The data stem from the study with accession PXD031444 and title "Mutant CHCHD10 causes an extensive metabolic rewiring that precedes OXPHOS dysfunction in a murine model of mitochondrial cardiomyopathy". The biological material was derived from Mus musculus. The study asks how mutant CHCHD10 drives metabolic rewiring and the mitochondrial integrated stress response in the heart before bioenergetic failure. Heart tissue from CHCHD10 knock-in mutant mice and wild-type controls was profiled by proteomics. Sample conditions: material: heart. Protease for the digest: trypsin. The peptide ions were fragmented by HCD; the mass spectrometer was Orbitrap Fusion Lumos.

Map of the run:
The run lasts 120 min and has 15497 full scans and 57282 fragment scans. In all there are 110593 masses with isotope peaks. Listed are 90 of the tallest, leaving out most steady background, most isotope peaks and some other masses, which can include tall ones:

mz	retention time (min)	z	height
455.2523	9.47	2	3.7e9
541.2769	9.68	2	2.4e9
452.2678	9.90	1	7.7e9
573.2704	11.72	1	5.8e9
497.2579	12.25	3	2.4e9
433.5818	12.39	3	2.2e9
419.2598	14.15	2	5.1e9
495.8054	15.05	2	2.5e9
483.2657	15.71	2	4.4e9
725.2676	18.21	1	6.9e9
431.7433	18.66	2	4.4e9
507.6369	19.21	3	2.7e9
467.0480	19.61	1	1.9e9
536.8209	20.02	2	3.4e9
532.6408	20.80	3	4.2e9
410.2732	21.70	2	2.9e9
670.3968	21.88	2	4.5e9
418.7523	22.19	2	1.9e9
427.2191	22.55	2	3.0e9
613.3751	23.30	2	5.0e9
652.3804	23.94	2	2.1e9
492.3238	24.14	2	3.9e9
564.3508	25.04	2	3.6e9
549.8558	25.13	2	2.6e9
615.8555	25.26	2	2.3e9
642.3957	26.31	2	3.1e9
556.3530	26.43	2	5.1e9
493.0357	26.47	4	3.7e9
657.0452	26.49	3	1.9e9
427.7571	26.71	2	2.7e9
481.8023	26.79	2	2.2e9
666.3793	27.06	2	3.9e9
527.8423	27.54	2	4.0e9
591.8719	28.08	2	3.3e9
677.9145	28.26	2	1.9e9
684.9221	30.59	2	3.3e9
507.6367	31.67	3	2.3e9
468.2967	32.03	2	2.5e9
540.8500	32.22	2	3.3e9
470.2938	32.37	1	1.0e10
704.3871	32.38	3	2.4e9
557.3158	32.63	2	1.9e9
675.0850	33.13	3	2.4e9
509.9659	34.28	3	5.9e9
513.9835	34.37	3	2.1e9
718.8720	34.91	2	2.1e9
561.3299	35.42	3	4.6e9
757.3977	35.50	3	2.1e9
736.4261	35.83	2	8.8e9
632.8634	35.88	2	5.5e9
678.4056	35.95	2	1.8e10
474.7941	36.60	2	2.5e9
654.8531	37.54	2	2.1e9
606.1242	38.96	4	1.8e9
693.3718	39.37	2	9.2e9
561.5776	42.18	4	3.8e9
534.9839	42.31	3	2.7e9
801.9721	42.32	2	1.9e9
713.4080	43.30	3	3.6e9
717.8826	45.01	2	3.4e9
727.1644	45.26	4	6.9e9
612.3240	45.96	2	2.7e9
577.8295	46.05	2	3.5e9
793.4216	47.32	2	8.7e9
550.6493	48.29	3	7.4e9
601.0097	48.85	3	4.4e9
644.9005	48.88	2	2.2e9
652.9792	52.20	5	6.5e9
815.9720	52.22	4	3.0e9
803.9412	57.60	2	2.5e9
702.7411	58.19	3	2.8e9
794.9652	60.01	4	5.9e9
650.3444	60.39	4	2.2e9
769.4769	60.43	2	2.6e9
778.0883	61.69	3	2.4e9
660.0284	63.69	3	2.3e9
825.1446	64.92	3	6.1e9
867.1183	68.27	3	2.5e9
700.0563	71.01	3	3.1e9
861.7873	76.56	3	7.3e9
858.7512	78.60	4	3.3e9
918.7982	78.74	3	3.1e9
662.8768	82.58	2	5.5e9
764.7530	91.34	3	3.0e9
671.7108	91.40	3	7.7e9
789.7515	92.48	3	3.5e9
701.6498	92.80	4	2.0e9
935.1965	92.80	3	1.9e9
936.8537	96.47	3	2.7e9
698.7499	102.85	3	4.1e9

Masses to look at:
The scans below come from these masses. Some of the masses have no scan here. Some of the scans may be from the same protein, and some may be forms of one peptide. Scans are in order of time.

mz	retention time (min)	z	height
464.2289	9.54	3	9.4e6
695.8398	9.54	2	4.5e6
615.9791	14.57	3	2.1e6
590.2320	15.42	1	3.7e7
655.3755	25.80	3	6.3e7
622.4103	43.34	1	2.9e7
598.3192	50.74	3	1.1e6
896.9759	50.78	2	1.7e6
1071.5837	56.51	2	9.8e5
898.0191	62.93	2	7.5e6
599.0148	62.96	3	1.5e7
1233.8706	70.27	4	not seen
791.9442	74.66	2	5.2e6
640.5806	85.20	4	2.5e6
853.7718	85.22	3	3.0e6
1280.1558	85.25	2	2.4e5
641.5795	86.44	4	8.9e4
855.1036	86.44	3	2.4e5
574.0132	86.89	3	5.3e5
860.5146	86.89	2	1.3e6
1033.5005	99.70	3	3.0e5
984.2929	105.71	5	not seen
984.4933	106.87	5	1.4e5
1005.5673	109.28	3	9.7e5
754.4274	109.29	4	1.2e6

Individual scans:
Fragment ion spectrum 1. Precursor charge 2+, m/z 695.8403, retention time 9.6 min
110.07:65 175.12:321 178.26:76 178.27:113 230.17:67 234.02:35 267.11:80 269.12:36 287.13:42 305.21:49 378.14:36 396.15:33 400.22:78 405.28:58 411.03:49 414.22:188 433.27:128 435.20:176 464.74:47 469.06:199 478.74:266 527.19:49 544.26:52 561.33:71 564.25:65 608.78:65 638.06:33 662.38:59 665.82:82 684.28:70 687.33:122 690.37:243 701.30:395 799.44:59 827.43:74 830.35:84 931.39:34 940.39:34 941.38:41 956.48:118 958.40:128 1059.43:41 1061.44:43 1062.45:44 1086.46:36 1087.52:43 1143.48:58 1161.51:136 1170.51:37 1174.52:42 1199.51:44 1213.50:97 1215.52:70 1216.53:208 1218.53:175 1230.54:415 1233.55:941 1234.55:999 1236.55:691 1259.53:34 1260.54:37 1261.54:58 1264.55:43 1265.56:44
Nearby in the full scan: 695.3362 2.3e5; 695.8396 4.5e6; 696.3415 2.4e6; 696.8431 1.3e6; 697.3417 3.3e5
Leading candidate: (tmtpro)-QQEHEMER, probability 99%
Source protein: Large ribosomal subunit protein mL40 (Mrpl40, Q9Z2Q5)
Peak labels: 110.07 is Imm-H, 175.12 is y1, 287.13 is y2-NH3, 305.21 is cleaved tag, 378.14 is internal-EHE-H2O, 396.15 is internal-EHE, 405.28 is a1, 414.22 is b4++, 433.27 is b1, 435.20 is y3, 478.74 is b5++, 527.19 is internal-EHEM, 544.26 is b6++, 561.33 is b2, 564.25 is y4, 608.78 is b7++, 662.38 is a3, 684.28 is y5-NH3, 687.33 is parent-NH3++, 690.37 is b3, 701.30 is y5, 799.44 is a4, 827.43 is b4, 830.35 is y6, 940.39 is y7-H2O, 941.38 is y7-NH3, 956.48 is b5, 958.40 is y7, 1087.52 is b6

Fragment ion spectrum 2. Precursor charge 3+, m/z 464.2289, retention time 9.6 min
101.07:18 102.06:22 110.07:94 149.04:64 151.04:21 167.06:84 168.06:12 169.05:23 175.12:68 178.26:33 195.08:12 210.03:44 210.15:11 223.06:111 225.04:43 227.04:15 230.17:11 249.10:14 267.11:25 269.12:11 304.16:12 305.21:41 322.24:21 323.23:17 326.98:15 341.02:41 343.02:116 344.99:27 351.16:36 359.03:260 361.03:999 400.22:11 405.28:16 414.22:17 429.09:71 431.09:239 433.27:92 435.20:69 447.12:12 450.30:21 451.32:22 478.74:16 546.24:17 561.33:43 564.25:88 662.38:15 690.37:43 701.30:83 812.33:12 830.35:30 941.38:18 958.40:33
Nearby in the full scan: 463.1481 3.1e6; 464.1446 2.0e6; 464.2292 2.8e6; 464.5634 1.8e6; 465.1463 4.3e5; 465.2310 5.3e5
The same neutral mass as scan 1, in a different charge state and at about the same time. Shared peaks include scan 1's b4++, b5++, y1, y3, y4, y5, y6 and y7.
Leading candidate: (tmtpro)-QQEHEMER, probability 99%
Source protein: Large ribosomal subunit protein mL40 (Mrpl40, Q9Z2Q5)
Peak labels: 101.07 is Imm-Q, 102.06 is Imm-E, 110.07 is Imm-H, 175.12 is y1, 304.16 is y2, 305.21 is cleaved tag, 351.16 is y5++, 405.28 is a1, 414.22 is b4++, 433.27 is b1, 435.20 is y3, 478.74 is b5++, 546.24 is y4-H2O, 561.33 is b2, 564.25 is y4, 662.38 is a3, 690.37 is b3, 701.30 is y5, 812.33 is y6-H2O, 830.35 is y6, 941.38 is y7-NH3, 958.40 is y7

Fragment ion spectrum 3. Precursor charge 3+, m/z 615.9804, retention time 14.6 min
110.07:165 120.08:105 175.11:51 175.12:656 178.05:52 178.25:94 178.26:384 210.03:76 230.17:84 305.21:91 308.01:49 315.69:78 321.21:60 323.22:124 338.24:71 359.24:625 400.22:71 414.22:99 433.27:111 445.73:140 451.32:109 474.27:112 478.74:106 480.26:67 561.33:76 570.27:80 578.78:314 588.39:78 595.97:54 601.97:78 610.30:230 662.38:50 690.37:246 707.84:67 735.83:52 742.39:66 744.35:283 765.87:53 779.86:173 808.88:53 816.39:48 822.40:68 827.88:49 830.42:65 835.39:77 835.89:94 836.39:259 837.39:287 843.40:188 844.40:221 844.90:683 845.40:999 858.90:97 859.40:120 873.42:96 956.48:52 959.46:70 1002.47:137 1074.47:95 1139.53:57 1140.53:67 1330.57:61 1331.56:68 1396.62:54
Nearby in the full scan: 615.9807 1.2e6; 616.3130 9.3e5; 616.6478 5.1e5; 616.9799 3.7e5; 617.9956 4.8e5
Compared with scan 1, this peptide measures about 455.25 Da heavier. Recurring here: that scan's b1, b2, b3, b4++, b5, b5++ and y1.
Leading candidate: (tmtpro)-QQEHEMERDAIR, probability 99%
Source protein: Large ribosomal subunit protein mL40 (Mrpl40, Q9Z2Q5)
Peak labels: 110.07 is Imm-H, 175.12 is y1, 305.21 is cleaved tag, 315.69 is y5++, 359.24 is y3, 414.22 is b4++, 433.27 is b1, 445.73 is y7++, 474.27 is y4, 478.74 is b5++, 561.33 is b2, 570.27 is y9-NH3++, 578.78 is y9++, 610.30 is parent-NH3+++, 662.38 is a3, 690.37 is b3, 735.83 is b9-NH3++, 742.39 is y6-NH3, 744.35 is b9++, 779.86 is b10++, 873.42 is y7-NH3, 956.48 is b5, 1002.47 is y8-NH3, 1139.53 is y9-NH3, 1140.53 is y9-NH3 isotope, 1396.62 is y11-NH3

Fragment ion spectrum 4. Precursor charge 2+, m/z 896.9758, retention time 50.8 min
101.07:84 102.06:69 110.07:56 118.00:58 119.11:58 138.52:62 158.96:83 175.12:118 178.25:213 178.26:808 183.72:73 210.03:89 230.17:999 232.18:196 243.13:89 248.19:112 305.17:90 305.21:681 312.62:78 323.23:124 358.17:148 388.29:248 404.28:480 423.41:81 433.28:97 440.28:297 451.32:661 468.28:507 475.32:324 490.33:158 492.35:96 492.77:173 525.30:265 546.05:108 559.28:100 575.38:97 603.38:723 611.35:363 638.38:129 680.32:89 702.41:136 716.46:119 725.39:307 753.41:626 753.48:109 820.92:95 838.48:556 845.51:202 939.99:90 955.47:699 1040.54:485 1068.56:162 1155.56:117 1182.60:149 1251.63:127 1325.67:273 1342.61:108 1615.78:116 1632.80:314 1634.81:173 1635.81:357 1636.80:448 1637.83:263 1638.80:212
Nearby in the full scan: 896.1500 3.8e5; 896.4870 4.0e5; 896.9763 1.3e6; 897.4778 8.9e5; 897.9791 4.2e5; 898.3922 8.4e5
Leading candidate: (tmtpro)-YGLDSDLNC(cam)K(tmtpro), probability 99%
Source protein: Pigment epithelium-derived factor (Serpinf1, P97298)
Peak labels: 305.21 is cleaved tag, 440.28 is a1, 451.32 is y1, 468.28 is b1, 525.30 is b2, 611.35 is y2, 638.38 is b3, 725.39 is y3, 753.41 is b4, 838.48 is y4, 955.47 is b6, 1040.54 is y6, 1068.56 is b7, 1155.56 is y7, 1182.60 is b8, 1251.63 is y8-NH3, 1325.67 is y9

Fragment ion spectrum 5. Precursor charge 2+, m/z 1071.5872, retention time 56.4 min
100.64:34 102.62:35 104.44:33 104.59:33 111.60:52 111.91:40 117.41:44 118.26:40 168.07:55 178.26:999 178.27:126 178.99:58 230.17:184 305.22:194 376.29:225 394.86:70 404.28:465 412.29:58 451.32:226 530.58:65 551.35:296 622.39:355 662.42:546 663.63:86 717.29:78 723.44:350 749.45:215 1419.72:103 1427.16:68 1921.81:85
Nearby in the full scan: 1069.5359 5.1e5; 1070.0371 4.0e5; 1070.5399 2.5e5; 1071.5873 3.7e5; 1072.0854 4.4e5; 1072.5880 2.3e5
Leading candidate: (tmtpro)-VFATPEDTEVSPNK(tmtpro), probability 99%
Source protein: Basal cell adhesion molecule (Bcam, Q9R069)
Peak labels: 305.22 is cleaved tag, 376.29 is a1, 404.28 is b1, 451.32 is y1, 551.35 is b2, 622.39 is b3, 662.42 is y3, 723.44 is b4, 749.45 is y4, 1419.72 is y10

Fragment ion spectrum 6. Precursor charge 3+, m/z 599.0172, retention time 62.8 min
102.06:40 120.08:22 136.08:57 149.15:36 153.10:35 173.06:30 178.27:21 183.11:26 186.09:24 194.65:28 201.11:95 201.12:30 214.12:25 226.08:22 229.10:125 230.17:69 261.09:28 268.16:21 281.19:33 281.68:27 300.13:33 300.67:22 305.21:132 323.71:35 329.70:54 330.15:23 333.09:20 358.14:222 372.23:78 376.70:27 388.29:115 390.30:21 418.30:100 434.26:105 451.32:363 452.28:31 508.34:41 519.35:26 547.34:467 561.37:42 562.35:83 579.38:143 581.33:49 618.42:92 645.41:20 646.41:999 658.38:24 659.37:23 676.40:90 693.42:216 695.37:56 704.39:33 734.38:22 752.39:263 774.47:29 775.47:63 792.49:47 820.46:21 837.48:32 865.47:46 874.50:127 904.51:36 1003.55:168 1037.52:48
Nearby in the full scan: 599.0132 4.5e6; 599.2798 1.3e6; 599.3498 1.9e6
Leading candidate: (tmtpro)-LEVPMEVNQK(tmtpro), probability 99%
Source protein: Basal cell adhesion molecule (Bcam, Q9R069)
Peak labels: 102.06 is Imm-E, 201.11 is internal-PM-CO, 214.12 is internal-VN, 229.10 is internal-PM, 261.09 is internal-ME, 281.68 is y2-NH3++, 305.21 is cleaved tag, 358.14 is internal-PME, 390.30 is a1, 418.30 is b1, 451.32 is y1, 519.35 is a2, 547.34 is b2, 561.37 is y2-H2O, 562.35 is y2-NH3, 579.38 is y2, 618.42 is a3, 646.41 is b3, 676.40 is y3-NH3, 693.42 is y3, 775.47 is y4-NH3, 792.49 is y4, 874.50 is b5, 904.51 is y5-NH3, 1003.55 is b6

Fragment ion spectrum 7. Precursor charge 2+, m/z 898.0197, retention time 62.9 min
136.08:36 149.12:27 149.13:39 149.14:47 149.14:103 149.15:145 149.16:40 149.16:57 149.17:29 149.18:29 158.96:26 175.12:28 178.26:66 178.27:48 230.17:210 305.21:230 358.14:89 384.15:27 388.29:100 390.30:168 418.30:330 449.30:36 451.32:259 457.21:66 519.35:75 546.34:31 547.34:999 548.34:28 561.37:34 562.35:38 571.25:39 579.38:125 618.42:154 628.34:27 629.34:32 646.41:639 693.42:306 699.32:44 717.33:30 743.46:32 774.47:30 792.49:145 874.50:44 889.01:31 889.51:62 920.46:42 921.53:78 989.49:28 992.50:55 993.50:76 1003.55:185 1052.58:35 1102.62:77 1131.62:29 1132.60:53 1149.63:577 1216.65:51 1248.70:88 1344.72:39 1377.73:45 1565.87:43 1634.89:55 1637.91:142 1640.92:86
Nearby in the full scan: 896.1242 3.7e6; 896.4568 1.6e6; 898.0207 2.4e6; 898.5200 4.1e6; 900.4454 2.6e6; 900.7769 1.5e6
The same neutral mass as scan 6, at another charge and at about the same time. Recurring here: scan 6's b2, b3, b5, b6, y1, y2, y3 and y4.
Leading candidate: (tmtpro)-LEVPMEVNQK(tmtpro), probability 99%
Source protein: Basal cell adhesion molecule (Bcam, Q9R069)
Peak labels: 305.21 is cleaved tag, 358.14 is internal-PME, 390.30 is a1, 418.30 is b1, 451.32 is y1, 457.21 is internal-EVPM, 519.35 is a2, 547.34 is b2, 561.37 is y2-H2O, 562.35 is y2-NH3, 571.25 is internal-PMEVN, 579.38 is y2, 618.42 is a3, 646.41 is b3, 693.42 is y3, 699.32 is internal-PMEVNQ, 743.46 is b4, 792.49 is y4, 874.50 is b5, 889.01 is parent-H2O++, 889.51 is parent-NH3++, 921.53 is y5, 1003.55 is b6, 1052.58 is y6, 1102.62 is b7, 1131.62 is y7-H2O, 1132.60 is y7-NH3, 1149.63 is y7, 1216.65 is b8, 1248.70 is y8, 1344.72 is b9, 1377.73 is y9

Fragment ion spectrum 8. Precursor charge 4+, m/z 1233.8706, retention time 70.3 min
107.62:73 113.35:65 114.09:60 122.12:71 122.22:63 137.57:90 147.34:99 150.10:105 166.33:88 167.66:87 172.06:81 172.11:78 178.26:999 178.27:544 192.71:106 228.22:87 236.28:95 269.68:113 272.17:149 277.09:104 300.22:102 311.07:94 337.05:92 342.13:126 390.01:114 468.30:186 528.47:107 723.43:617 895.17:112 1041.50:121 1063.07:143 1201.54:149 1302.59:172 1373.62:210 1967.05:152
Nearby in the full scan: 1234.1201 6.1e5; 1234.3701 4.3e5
Leading candidate: (tmtpro)-VFATPEDTEVSPNK(tmtpro)GTLSVM(ox)DQFAQEIATC(cam)SSNNGNPVPR, probability 60%
Source protein: Basal cell adhesion molecule (Bcam, Q9R069), if the peptide is right
Peak labels: 272.17 is y2, 342.13 is internal-PED, 468.30 is y4, 723.43 is b4, 1041.50 is y10, 1201.54 is y11, 1302.59 is y12, 1373.62 is y13

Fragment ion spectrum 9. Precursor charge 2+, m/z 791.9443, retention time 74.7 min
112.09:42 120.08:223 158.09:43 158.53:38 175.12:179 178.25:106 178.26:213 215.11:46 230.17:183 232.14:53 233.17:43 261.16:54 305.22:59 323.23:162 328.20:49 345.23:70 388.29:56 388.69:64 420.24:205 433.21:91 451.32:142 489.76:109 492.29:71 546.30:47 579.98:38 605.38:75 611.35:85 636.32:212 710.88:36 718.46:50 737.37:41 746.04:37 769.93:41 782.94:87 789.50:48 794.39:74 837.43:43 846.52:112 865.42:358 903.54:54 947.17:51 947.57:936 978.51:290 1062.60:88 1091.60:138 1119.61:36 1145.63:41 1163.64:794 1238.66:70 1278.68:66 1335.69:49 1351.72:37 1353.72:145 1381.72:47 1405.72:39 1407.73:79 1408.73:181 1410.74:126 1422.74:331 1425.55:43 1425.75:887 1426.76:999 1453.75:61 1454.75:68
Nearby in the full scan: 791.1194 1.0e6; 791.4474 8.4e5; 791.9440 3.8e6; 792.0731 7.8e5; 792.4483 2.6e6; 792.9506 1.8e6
Leading candidate: (tmtpro)-DTDTGALLFIGR, probability 99%
Source protein: Pigment epithelium-derived factor (Serpinf1, P97298)
Peak labels: 112.09 is Imm-R-NH3, 120.08 is Imm-F, 158.09 is y1-NH3, 175.12 is y1, 215.11 is y2-NH3, 232.14 is y2, 233.17 is internal-LF-CO, 261.16 is internal-LF, 305.22 is cleaved tag, 328.20 is y3-NH3, 345.23 is y3, 420.24 is b1, 492.29 is y4, 605.38 is y5, 636.32 is b3, 718.46 is y6, 737.37 is b4, 782.94 is parent-H2O++, 789.50 is y7, 794.39 is b5, 837.43 is a6, 846.52 is y8, 865.42 is b6, 947.57 is y9, 978.51 is b7, 1062.60 is y10, 1091.60 is b8, 1145.63 is y11-H2O, 1163.64 is y11, 1238.66 is b9

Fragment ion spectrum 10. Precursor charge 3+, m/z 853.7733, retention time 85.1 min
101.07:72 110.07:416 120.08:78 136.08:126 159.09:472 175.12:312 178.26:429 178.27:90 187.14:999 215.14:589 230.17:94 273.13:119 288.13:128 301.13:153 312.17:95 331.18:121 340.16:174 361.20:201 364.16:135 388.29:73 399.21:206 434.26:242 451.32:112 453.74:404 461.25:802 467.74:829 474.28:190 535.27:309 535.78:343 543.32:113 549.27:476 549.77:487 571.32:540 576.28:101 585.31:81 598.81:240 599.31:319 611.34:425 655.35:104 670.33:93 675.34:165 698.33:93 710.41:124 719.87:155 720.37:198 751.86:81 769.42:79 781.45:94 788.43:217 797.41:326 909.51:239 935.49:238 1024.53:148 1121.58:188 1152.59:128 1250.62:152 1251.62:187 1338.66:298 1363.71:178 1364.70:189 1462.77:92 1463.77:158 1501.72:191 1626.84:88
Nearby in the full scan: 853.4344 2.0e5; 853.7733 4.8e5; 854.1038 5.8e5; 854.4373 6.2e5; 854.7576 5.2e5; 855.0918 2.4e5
Leading candidate: (tmtpro)-EHPEHYVLEWFLVDGTGAR, probability 99%
Source protein: Basal cell adhesion molecule (Bcam, Q9R069)
Peak labels: 110.07 is Imm-H, 120.08 is Imm-F, 136.08 is Imm-Y, 159.09 is Imm-W, 175.12 is y1, 273.13 is internal-HY-CO, 301.13 is internal-HY, 364.16 is internal-HPE, 399.21 is b4++, 434.26 is b1, 461.25 is y5, 467.74 is b5++, 543.32 is a2, 549.27 is b6++, 549.77 is b6++ isotope, 571.32 is b2, 576.28 is y6, 598.81 is b7++, 599.31 is b7++ isotope, 655.35 is b8++, 675.34 is y7, 719.87 is b9++, 720.37 is b9++ isotope, 769.42 is a4, 788.43 is y8, 797.41 is b4, 935.49 is y9, 1121.58 is y10, 1250.62 is y11, 1251.62 is y11 isotope, 1363.71 is y12, 1364.70 is y12 isotope, 1462.77 is y13, 1463.77 is y13 isotope

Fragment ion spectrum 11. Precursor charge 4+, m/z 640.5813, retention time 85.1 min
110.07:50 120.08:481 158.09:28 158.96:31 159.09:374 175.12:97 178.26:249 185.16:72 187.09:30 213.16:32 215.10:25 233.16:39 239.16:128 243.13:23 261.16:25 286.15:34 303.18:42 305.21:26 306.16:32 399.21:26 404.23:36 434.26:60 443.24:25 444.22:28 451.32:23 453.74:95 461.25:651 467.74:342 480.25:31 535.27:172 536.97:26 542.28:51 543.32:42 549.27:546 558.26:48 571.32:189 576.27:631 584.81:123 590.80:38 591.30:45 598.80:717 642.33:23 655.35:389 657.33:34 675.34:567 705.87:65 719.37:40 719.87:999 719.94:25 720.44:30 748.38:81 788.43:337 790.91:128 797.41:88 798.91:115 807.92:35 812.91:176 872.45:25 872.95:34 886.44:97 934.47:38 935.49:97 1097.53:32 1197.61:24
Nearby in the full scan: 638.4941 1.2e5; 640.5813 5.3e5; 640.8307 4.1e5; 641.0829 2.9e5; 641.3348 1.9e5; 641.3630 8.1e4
The same neutral mass as scan 10, in a different charge state and at about the same time. Recurring here: that scan's b8++, b9++, y1, y5, y6, y7, y8 and y9.
Leading candidate: (tmtpro)-EHPEHYVLEWFLVDGTGAR, probability 99%
Source protein: Basal cell adhesion molecule (Bcam, Q9R069)
Peak labels: 110.07 is Imm-H, 120.08 is Imm-F, 158.09 is y1-NH3, 159.09 is Imm-W, 175.12 is y1, 185.16 is internal-VL-CO, 213.16 is internal-VL, 215.10 is internal-VD, 233.16 is internal-FL-CO, 243.13 is internal-LE, 261.16 is internal-FL, 286.15 is y3-NH3, 303.18 is y3, 305.21 is cleaved tag, 399.21 is b4++, 404.23 is y4, 434.26 is b1, 443.24 is y5-H2O, 444.22 is y5-NH3, 461.25 is y5, 467.74 is b5++, 480.25 is b9+++, 542.28 is b10+++, 543.32 is a2, 549.27 is b6++, 558.26 is y6-H2O, 571.32 is b2, 576.27 is y6, 591.30 is b11+++, 598.80 is b7++, 655.35 is b8++, 657.33 is y7-H2O, 675.34 is y7, 719.37 is b15+++, 719.87 is b9++, 788.43 is y8, 797.41 is b4, 812.91 is b10++, 872.95 is y15-H2O++, 886.44 is b11++, 934.47 is b5, 935.49 is y9, 1097.53 is b6

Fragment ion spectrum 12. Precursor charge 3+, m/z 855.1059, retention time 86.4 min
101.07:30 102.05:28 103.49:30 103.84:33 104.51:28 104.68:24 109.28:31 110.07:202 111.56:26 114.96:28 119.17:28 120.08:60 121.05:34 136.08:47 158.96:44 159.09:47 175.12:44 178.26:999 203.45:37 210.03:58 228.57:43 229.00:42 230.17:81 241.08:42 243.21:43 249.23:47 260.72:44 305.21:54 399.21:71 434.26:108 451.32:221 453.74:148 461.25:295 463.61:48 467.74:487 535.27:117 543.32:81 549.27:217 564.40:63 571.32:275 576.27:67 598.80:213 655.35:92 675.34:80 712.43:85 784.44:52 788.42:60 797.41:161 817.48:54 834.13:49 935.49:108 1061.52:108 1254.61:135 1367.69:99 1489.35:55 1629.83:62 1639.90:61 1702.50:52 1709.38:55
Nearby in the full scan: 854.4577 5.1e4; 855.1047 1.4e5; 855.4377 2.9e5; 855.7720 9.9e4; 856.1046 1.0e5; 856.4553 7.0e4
Relative to scan 10, the neutral mass is about 4.00 Da heavier. Recurring here: scan 10's b7++, b8++, y1, y5, y6, y7, y8 and y9. Moved by the same mass: that scan's y11 to 1254.61, y12 to 1367.69.
Leading candidate: (tmtpro)-EHPEHYVLEW(kyn)FLVDGTGAR, probability 90%
Source protein: Basal cell adhesion molecule (Bcam, Q9R069)
Peak labels: 102.05 is Imm-E, 110.07 is Imm-H, 120.08 is Imm-F, 136.08 is Imm-Y, 159.09 is Imm-W, 175.12 is y1, 305.21 is cleaved tag, 399.21 is b4++, 434.26 is b1, 461.25 is y5, 467.74 is b5++, 543.32 is a2, 549.27 is b6++, 571.32 is b2, 576.27 is y6, 598.80 is b7++, 655.35 is b8++, 675.34 is y7, 788.42 is y8, 797.41 is b4, 935.49 is y9, 1254.61 is y11, 1367.69 is y12, 1629.83 is y14

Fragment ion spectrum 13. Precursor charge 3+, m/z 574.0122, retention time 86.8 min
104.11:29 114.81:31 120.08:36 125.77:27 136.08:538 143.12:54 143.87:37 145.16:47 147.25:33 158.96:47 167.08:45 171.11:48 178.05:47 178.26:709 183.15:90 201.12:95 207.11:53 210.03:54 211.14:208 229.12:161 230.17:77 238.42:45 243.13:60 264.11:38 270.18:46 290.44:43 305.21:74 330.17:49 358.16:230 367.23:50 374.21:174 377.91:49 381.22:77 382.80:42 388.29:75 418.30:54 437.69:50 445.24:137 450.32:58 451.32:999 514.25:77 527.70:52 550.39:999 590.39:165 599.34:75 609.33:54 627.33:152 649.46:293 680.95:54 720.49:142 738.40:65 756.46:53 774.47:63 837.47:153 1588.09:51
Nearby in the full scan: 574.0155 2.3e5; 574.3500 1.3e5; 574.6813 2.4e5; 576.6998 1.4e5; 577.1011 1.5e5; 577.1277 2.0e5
Leading candidate: LDELGVPLYAVVK(tmtpro), probability 99%
Source protein: Peroxiredoxin-like 2A (Prxl2a, Q9CYH2)
Peak labels: 136.08 is Imm-Y, 143.12 is internal-LG-CO, 171.11 is internal-LG, 183.15 is internal-PL-CO, 201.12 is a2, 211.14 is internal-PL, 229.12 is b2, 243.13 is internal-EL, 270.18 is internal-LGV, 305.21 is cleaved tag, 330.17 is a3, 358.16 is b3, 367.23 is internal-LGVP, 374.21 is internal-PLY, 445.24 is internal-PLYA, 451.32 is y1, 550.39 is y2, 599.34 is a6, 609.33 is b6-H2O, 627.33 is b6, 649.46 is y3, 720.49 is y4, 837.47 is b8

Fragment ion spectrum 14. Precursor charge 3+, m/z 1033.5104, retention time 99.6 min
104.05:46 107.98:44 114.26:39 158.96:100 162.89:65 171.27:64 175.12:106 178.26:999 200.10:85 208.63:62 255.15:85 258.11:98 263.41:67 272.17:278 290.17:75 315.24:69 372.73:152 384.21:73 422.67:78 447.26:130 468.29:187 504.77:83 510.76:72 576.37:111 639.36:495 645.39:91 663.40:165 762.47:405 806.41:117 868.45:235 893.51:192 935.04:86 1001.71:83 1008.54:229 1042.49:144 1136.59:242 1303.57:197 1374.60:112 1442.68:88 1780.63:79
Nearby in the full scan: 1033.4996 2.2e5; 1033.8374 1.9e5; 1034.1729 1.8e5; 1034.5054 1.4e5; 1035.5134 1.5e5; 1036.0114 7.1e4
Leading candidate: (tmtpro)-GTLSVMDQFAQEIATC(cam)SSNN(deam)GNPVPR, probability 90%
Source protein: Basal cell adhesion molecule (Bcam, Q9R069)
Peak labels: 104.05 is Imm-M, 175.12 is y1, 200.10 is internal-AQ, 255.15 is y2-NH3, 258.11 is internal-QE, 272.17 is y2, 468.29 is y4, 576.37 is b3, 639.36 is y6, 645.39 is b4-H2O, 663.40 is b4, 762.47 is b5, 893.51 is b6, 1008.54 is b7, 1042.49 is y10, 1136.59 is b8, 1303.57 is y12, 1374.60 is y13

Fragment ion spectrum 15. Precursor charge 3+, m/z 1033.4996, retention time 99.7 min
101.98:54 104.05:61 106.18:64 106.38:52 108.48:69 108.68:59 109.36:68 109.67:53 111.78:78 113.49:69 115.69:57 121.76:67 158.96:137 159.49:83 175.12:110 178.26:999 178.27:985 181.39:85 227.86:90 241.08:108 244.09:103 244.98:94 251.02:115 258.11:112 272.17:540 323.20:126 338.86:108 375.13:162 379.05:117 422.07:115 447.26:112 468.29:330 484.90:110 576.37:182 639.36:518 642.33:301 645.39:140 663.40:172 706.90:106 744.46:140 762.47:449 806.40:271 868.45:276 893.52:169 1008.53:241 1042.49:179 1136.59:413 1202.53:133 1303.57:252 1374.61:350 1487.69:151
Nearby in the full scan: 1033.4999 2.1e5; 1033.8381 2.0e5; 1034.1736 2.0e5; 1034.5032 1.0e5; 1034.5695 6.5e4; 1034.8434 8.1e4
Same precursor as scan 14 and at about the same time. Recurring here: scan 14's b8, y1, y2, y4, y6, y10, y12 and y13.
Leading candidate: (tmtpro)-GTLSVMDQFAQEIATC(cam)SSNN(deam)GNPVPR, probability 98%
Source protein: Basal cell adhesion molecule (Bcam, Q9R069)
Peak labels: 104.05 is Imm-M, 175.12 is y1, 244.09 is internal-DQ, 258.11 is internal-QE, 272.17 is y2, 375.13 is internal-MDQ, 468.29 is y4, 576.37 is b3, 639.36 is y6, 645.39 is b4-H2O, 663.40 is b4, 744.46 is b5-H2O, 762.47 is b5, 893.52 is b6, 1008.53 is b7, 1042.49 is y10, 1136.59 is b8, 1202.53 is y11, 1303.57 is y12, 1374.61 is y13, 1487.69 is y14

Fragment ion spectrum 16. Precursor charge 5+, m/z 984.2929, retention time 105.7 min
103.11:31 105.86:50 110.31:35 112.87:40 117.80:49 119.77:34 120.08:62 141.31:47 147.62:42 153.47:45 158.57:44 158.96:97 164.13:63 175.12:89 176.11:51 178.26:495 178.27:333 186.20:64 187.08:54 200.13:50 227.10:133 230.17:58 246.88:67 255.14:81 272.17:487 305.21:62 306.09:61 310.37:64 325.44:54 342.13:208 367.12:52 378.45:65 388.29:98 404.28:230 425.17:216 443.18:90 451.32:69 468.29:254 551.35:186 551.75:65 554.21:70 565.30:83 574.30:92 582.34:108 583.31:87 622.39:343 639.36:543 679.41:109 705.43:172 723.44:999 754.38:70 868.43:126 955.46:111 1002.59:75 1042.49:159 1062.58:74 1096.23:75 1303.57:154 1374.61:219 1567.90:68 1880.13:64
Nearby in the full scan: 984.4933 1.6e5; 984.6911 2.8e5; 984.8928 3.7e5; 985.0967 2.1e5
Relative to scan 14, this peptide measures about 1818.92 Da heavier. Recurring here: scan 14's y1, y2, y4, y6, y10, y12 and y13.
Leading candidate: (tmtpro)-VFATPEDTEVSPNK(tmtpro)GTLSVMDQFAQEIATC(cam)SSNN(deam)GNPVPR, probability 90%
Source protein: Basal cell adhesion molecule (Bcam, Q9R069)
Peak labels: 120.08 is Imm-F, 175.12 is y1, 227.10 is internal-PE, 255.14 is y2-NH3, 272.17 is y2, 305.21 is cleaved tag, 342.13 is internal-PED, 404.28 is b1, 443.18 is internal-TPED, 468.29 is y4, 551.35 is b2, 582.34 is y5, 622.39 is b3, 639.36 is y6, 705.43 is b4-H2O, 723.44 is b4, 754.38 is y7, 868.43 is y8, 955.46 is y9, 1042.49 is y10, 1062.58 is b14++, 1303.57 is y12, 1374.61 is y13

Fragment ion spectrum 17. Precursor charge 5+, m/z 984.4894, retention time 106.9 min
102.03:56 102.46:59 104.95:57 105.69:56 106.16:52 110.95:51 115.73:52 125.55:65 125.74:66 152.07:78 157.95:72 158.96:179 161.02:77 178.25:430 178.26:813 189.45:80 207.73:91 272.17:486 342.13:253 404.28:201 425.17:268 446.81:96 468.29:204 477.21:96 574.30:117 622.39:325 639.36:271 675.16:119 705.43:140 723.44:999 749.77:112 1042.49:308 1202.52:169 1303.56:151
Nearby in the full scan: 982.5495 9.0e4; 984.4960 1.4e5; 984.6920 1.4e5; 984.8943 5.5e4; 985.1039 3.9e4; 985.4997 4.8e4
Leading candidate: (tmtpro)-VFATPEDTEVSPNK(tmtpro)GTLSVMDQFAQEIATC(cam)SSNN(deam)GNPVPR via the M+1 peak, probability 55%
Source protein: Basal cell adhesion molecule (Bcam, Q9R069), if the peptide is right
Peak labels: 272.17 is y2, 342.13 is internal-PED, 404.28 is b1, 468.29 is y4, 622.39 is b3, 639.36 is y6, 705.43 is b4-H2O, 723.44 is b4, 1042.49 is y10, 1202.52 is y11, 1303.56 is y12

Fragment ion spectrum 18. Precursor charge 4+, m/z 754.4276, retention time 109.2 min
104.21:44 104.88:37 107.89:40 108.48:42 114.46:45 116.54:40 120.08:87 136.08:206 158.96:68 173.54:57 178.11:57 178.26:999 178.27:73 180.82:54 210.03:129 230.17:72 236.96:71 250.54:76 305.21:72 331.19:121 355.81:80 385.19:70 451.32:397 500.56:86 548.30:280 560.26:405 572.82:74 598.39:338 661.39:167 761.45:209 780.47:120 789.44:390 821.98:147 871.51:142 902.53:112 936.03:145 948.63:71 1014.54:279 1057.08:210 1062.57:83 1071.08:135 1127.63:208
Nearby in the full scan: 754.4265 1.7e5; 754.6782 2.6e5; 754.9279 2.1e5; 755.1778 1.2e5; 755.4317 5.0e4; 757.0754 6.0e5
Leading candidate: (tmtpro)-ENLQLNQEVGAIREELLYFK(tmtpro), probability 99%
Source protein: N-acetyltaurine hydrolase (Pter, Q60866)
Peak labels: 120.08 is Imm-F, 136.08 is Imm-Y, 305.21 is cleaved tag, 451.32 is y1, 548.30 is b2, 598.39 is y2, 661.39 is b3, 761.45 is y3, 789.44 is b4, 821.98 is y11++, 871.51 is y12++, 902.53 is b5, 936.03 is y13++, 1014.54 is b15++, 1057.08 is y15++, 1062.57 is b16-NH3++, 1071.08 is b16++, 1127.63 is b17++

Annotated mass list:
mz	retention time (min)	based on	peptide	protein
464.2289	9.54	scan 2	(tmtpro)-QQEHEMER	Mrpl40
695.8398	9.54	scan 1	(tmtpro)-QQEHEMER	Mrpl40
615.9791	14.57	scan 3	(tmtpro)-QQEHEMERDAIR	Mrpl40
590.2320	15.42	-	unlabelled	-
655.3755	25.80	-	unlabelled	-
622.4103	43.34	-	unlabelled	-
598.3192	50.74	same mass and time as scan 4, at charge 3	(tmtpro)-YGLDSDLNC(cam)K(tmtpro)	Serpinf1
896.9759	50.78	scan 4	(tmtpro)-YGLDSDLNC(cam)K(tmtpro)	Serpinf1
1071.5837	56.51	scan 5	(tmtpro)-VFATPEDTEVSPNK(tmtpro)	Bcam
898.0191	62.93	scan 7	(tmtpro)-LEVPMEVNQK(tmtpro)	Bcam
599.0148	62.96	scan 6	(tmtpro)-LEVPMEVNQK(tmtpro)	Bcam
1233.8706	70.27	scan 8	(tmtpro)-VFATPEDTEVSPNK(tmtpro)GTLSVM(ox)DQFAQEIATC(cam)SSNNGNPVPR (uncertain)	Bcam, if the peptide is right
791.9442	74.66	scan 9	(tmtpro)-DTDTGALLFIGR	Serpinf1
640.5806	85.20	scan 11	(tmtpro)-EHPEHYVLEWFLVDGTGAR	Bcam
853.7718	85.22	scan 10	(tmtpro)-EHPEHYVLEWFLVDGTGAR	Bcam
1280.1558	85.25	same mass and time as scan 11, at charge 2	(tmtpro)-EHPEHYVLEWFLVDGTGAR	Bcam
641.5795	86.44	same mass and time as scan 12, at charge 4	(tmtpro)-EHPEHYVLEW(kyn)FLVDGTGAR	Bcam
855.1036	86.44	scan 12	(tmtpro)-EHPEHYVLEW(kyn)FLVDGTGAR	Bcam
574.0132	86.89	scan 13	LDELGVPLYAVVK(tmtpro)	Prxl2a
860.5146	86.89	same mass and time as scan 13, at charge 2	LDELGVPLYAVVK(tmtpro)	Prxl2a
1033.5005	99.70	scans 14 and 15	(tmtpro)-GTLSVMDQFAQEIATC(cam)SSNN(deam)GNPVPR	Bcam
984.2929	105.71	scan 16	(tmtpro)-VFATPEDTEVSPNK(tmtpro)GTLSVMDQFAQEIATC(cam)SSNN(deam)GNPVPR	Bcam
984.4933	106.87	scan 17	(tmtpro)-VFATPEDTEVSPNK(tmtpro)GTLSVMDQFAQEIATC(cam)SSNN(deam)GNPVPR via the M+1 peak (uncertain)	Bcam, if the peptide is right
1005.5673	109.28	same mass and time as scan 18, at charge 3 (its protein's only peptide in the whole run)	(tmtpro)-ENLQLNQEVGAIREELLYFK(tmtpro)	Pter (rests on one peptide)
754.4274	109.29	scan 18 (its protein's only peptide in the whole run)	(tmtpro)-ENLQLNQEVGAIREELLYFK(tmtpro)	Pter (rests on one peptide)

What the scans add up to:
- Scans 1, 2 and 3: 2 peptides of Large ribosomal subunit protein mL40 (Mrpl40, Q9Z2Q5). These scans cover residues 126-137 of its 206 residues.
- Scans 4 and 9: 2 peptides of Pigment epithelium-derived factor (Serpinf1, P97298). These scans cover residues 252-261 and 399-410 of its 417 residues.
- Scans 5, 6, 7, 10, 11, 12, 14, 15 and 16: 5 peptides of Basal cell adhesion molecule (Bcam, Q9R069). These scans cover residues 51-69, 136-175 and 185-194 of its 622 residues. Scans 8 and 17 may belong here too.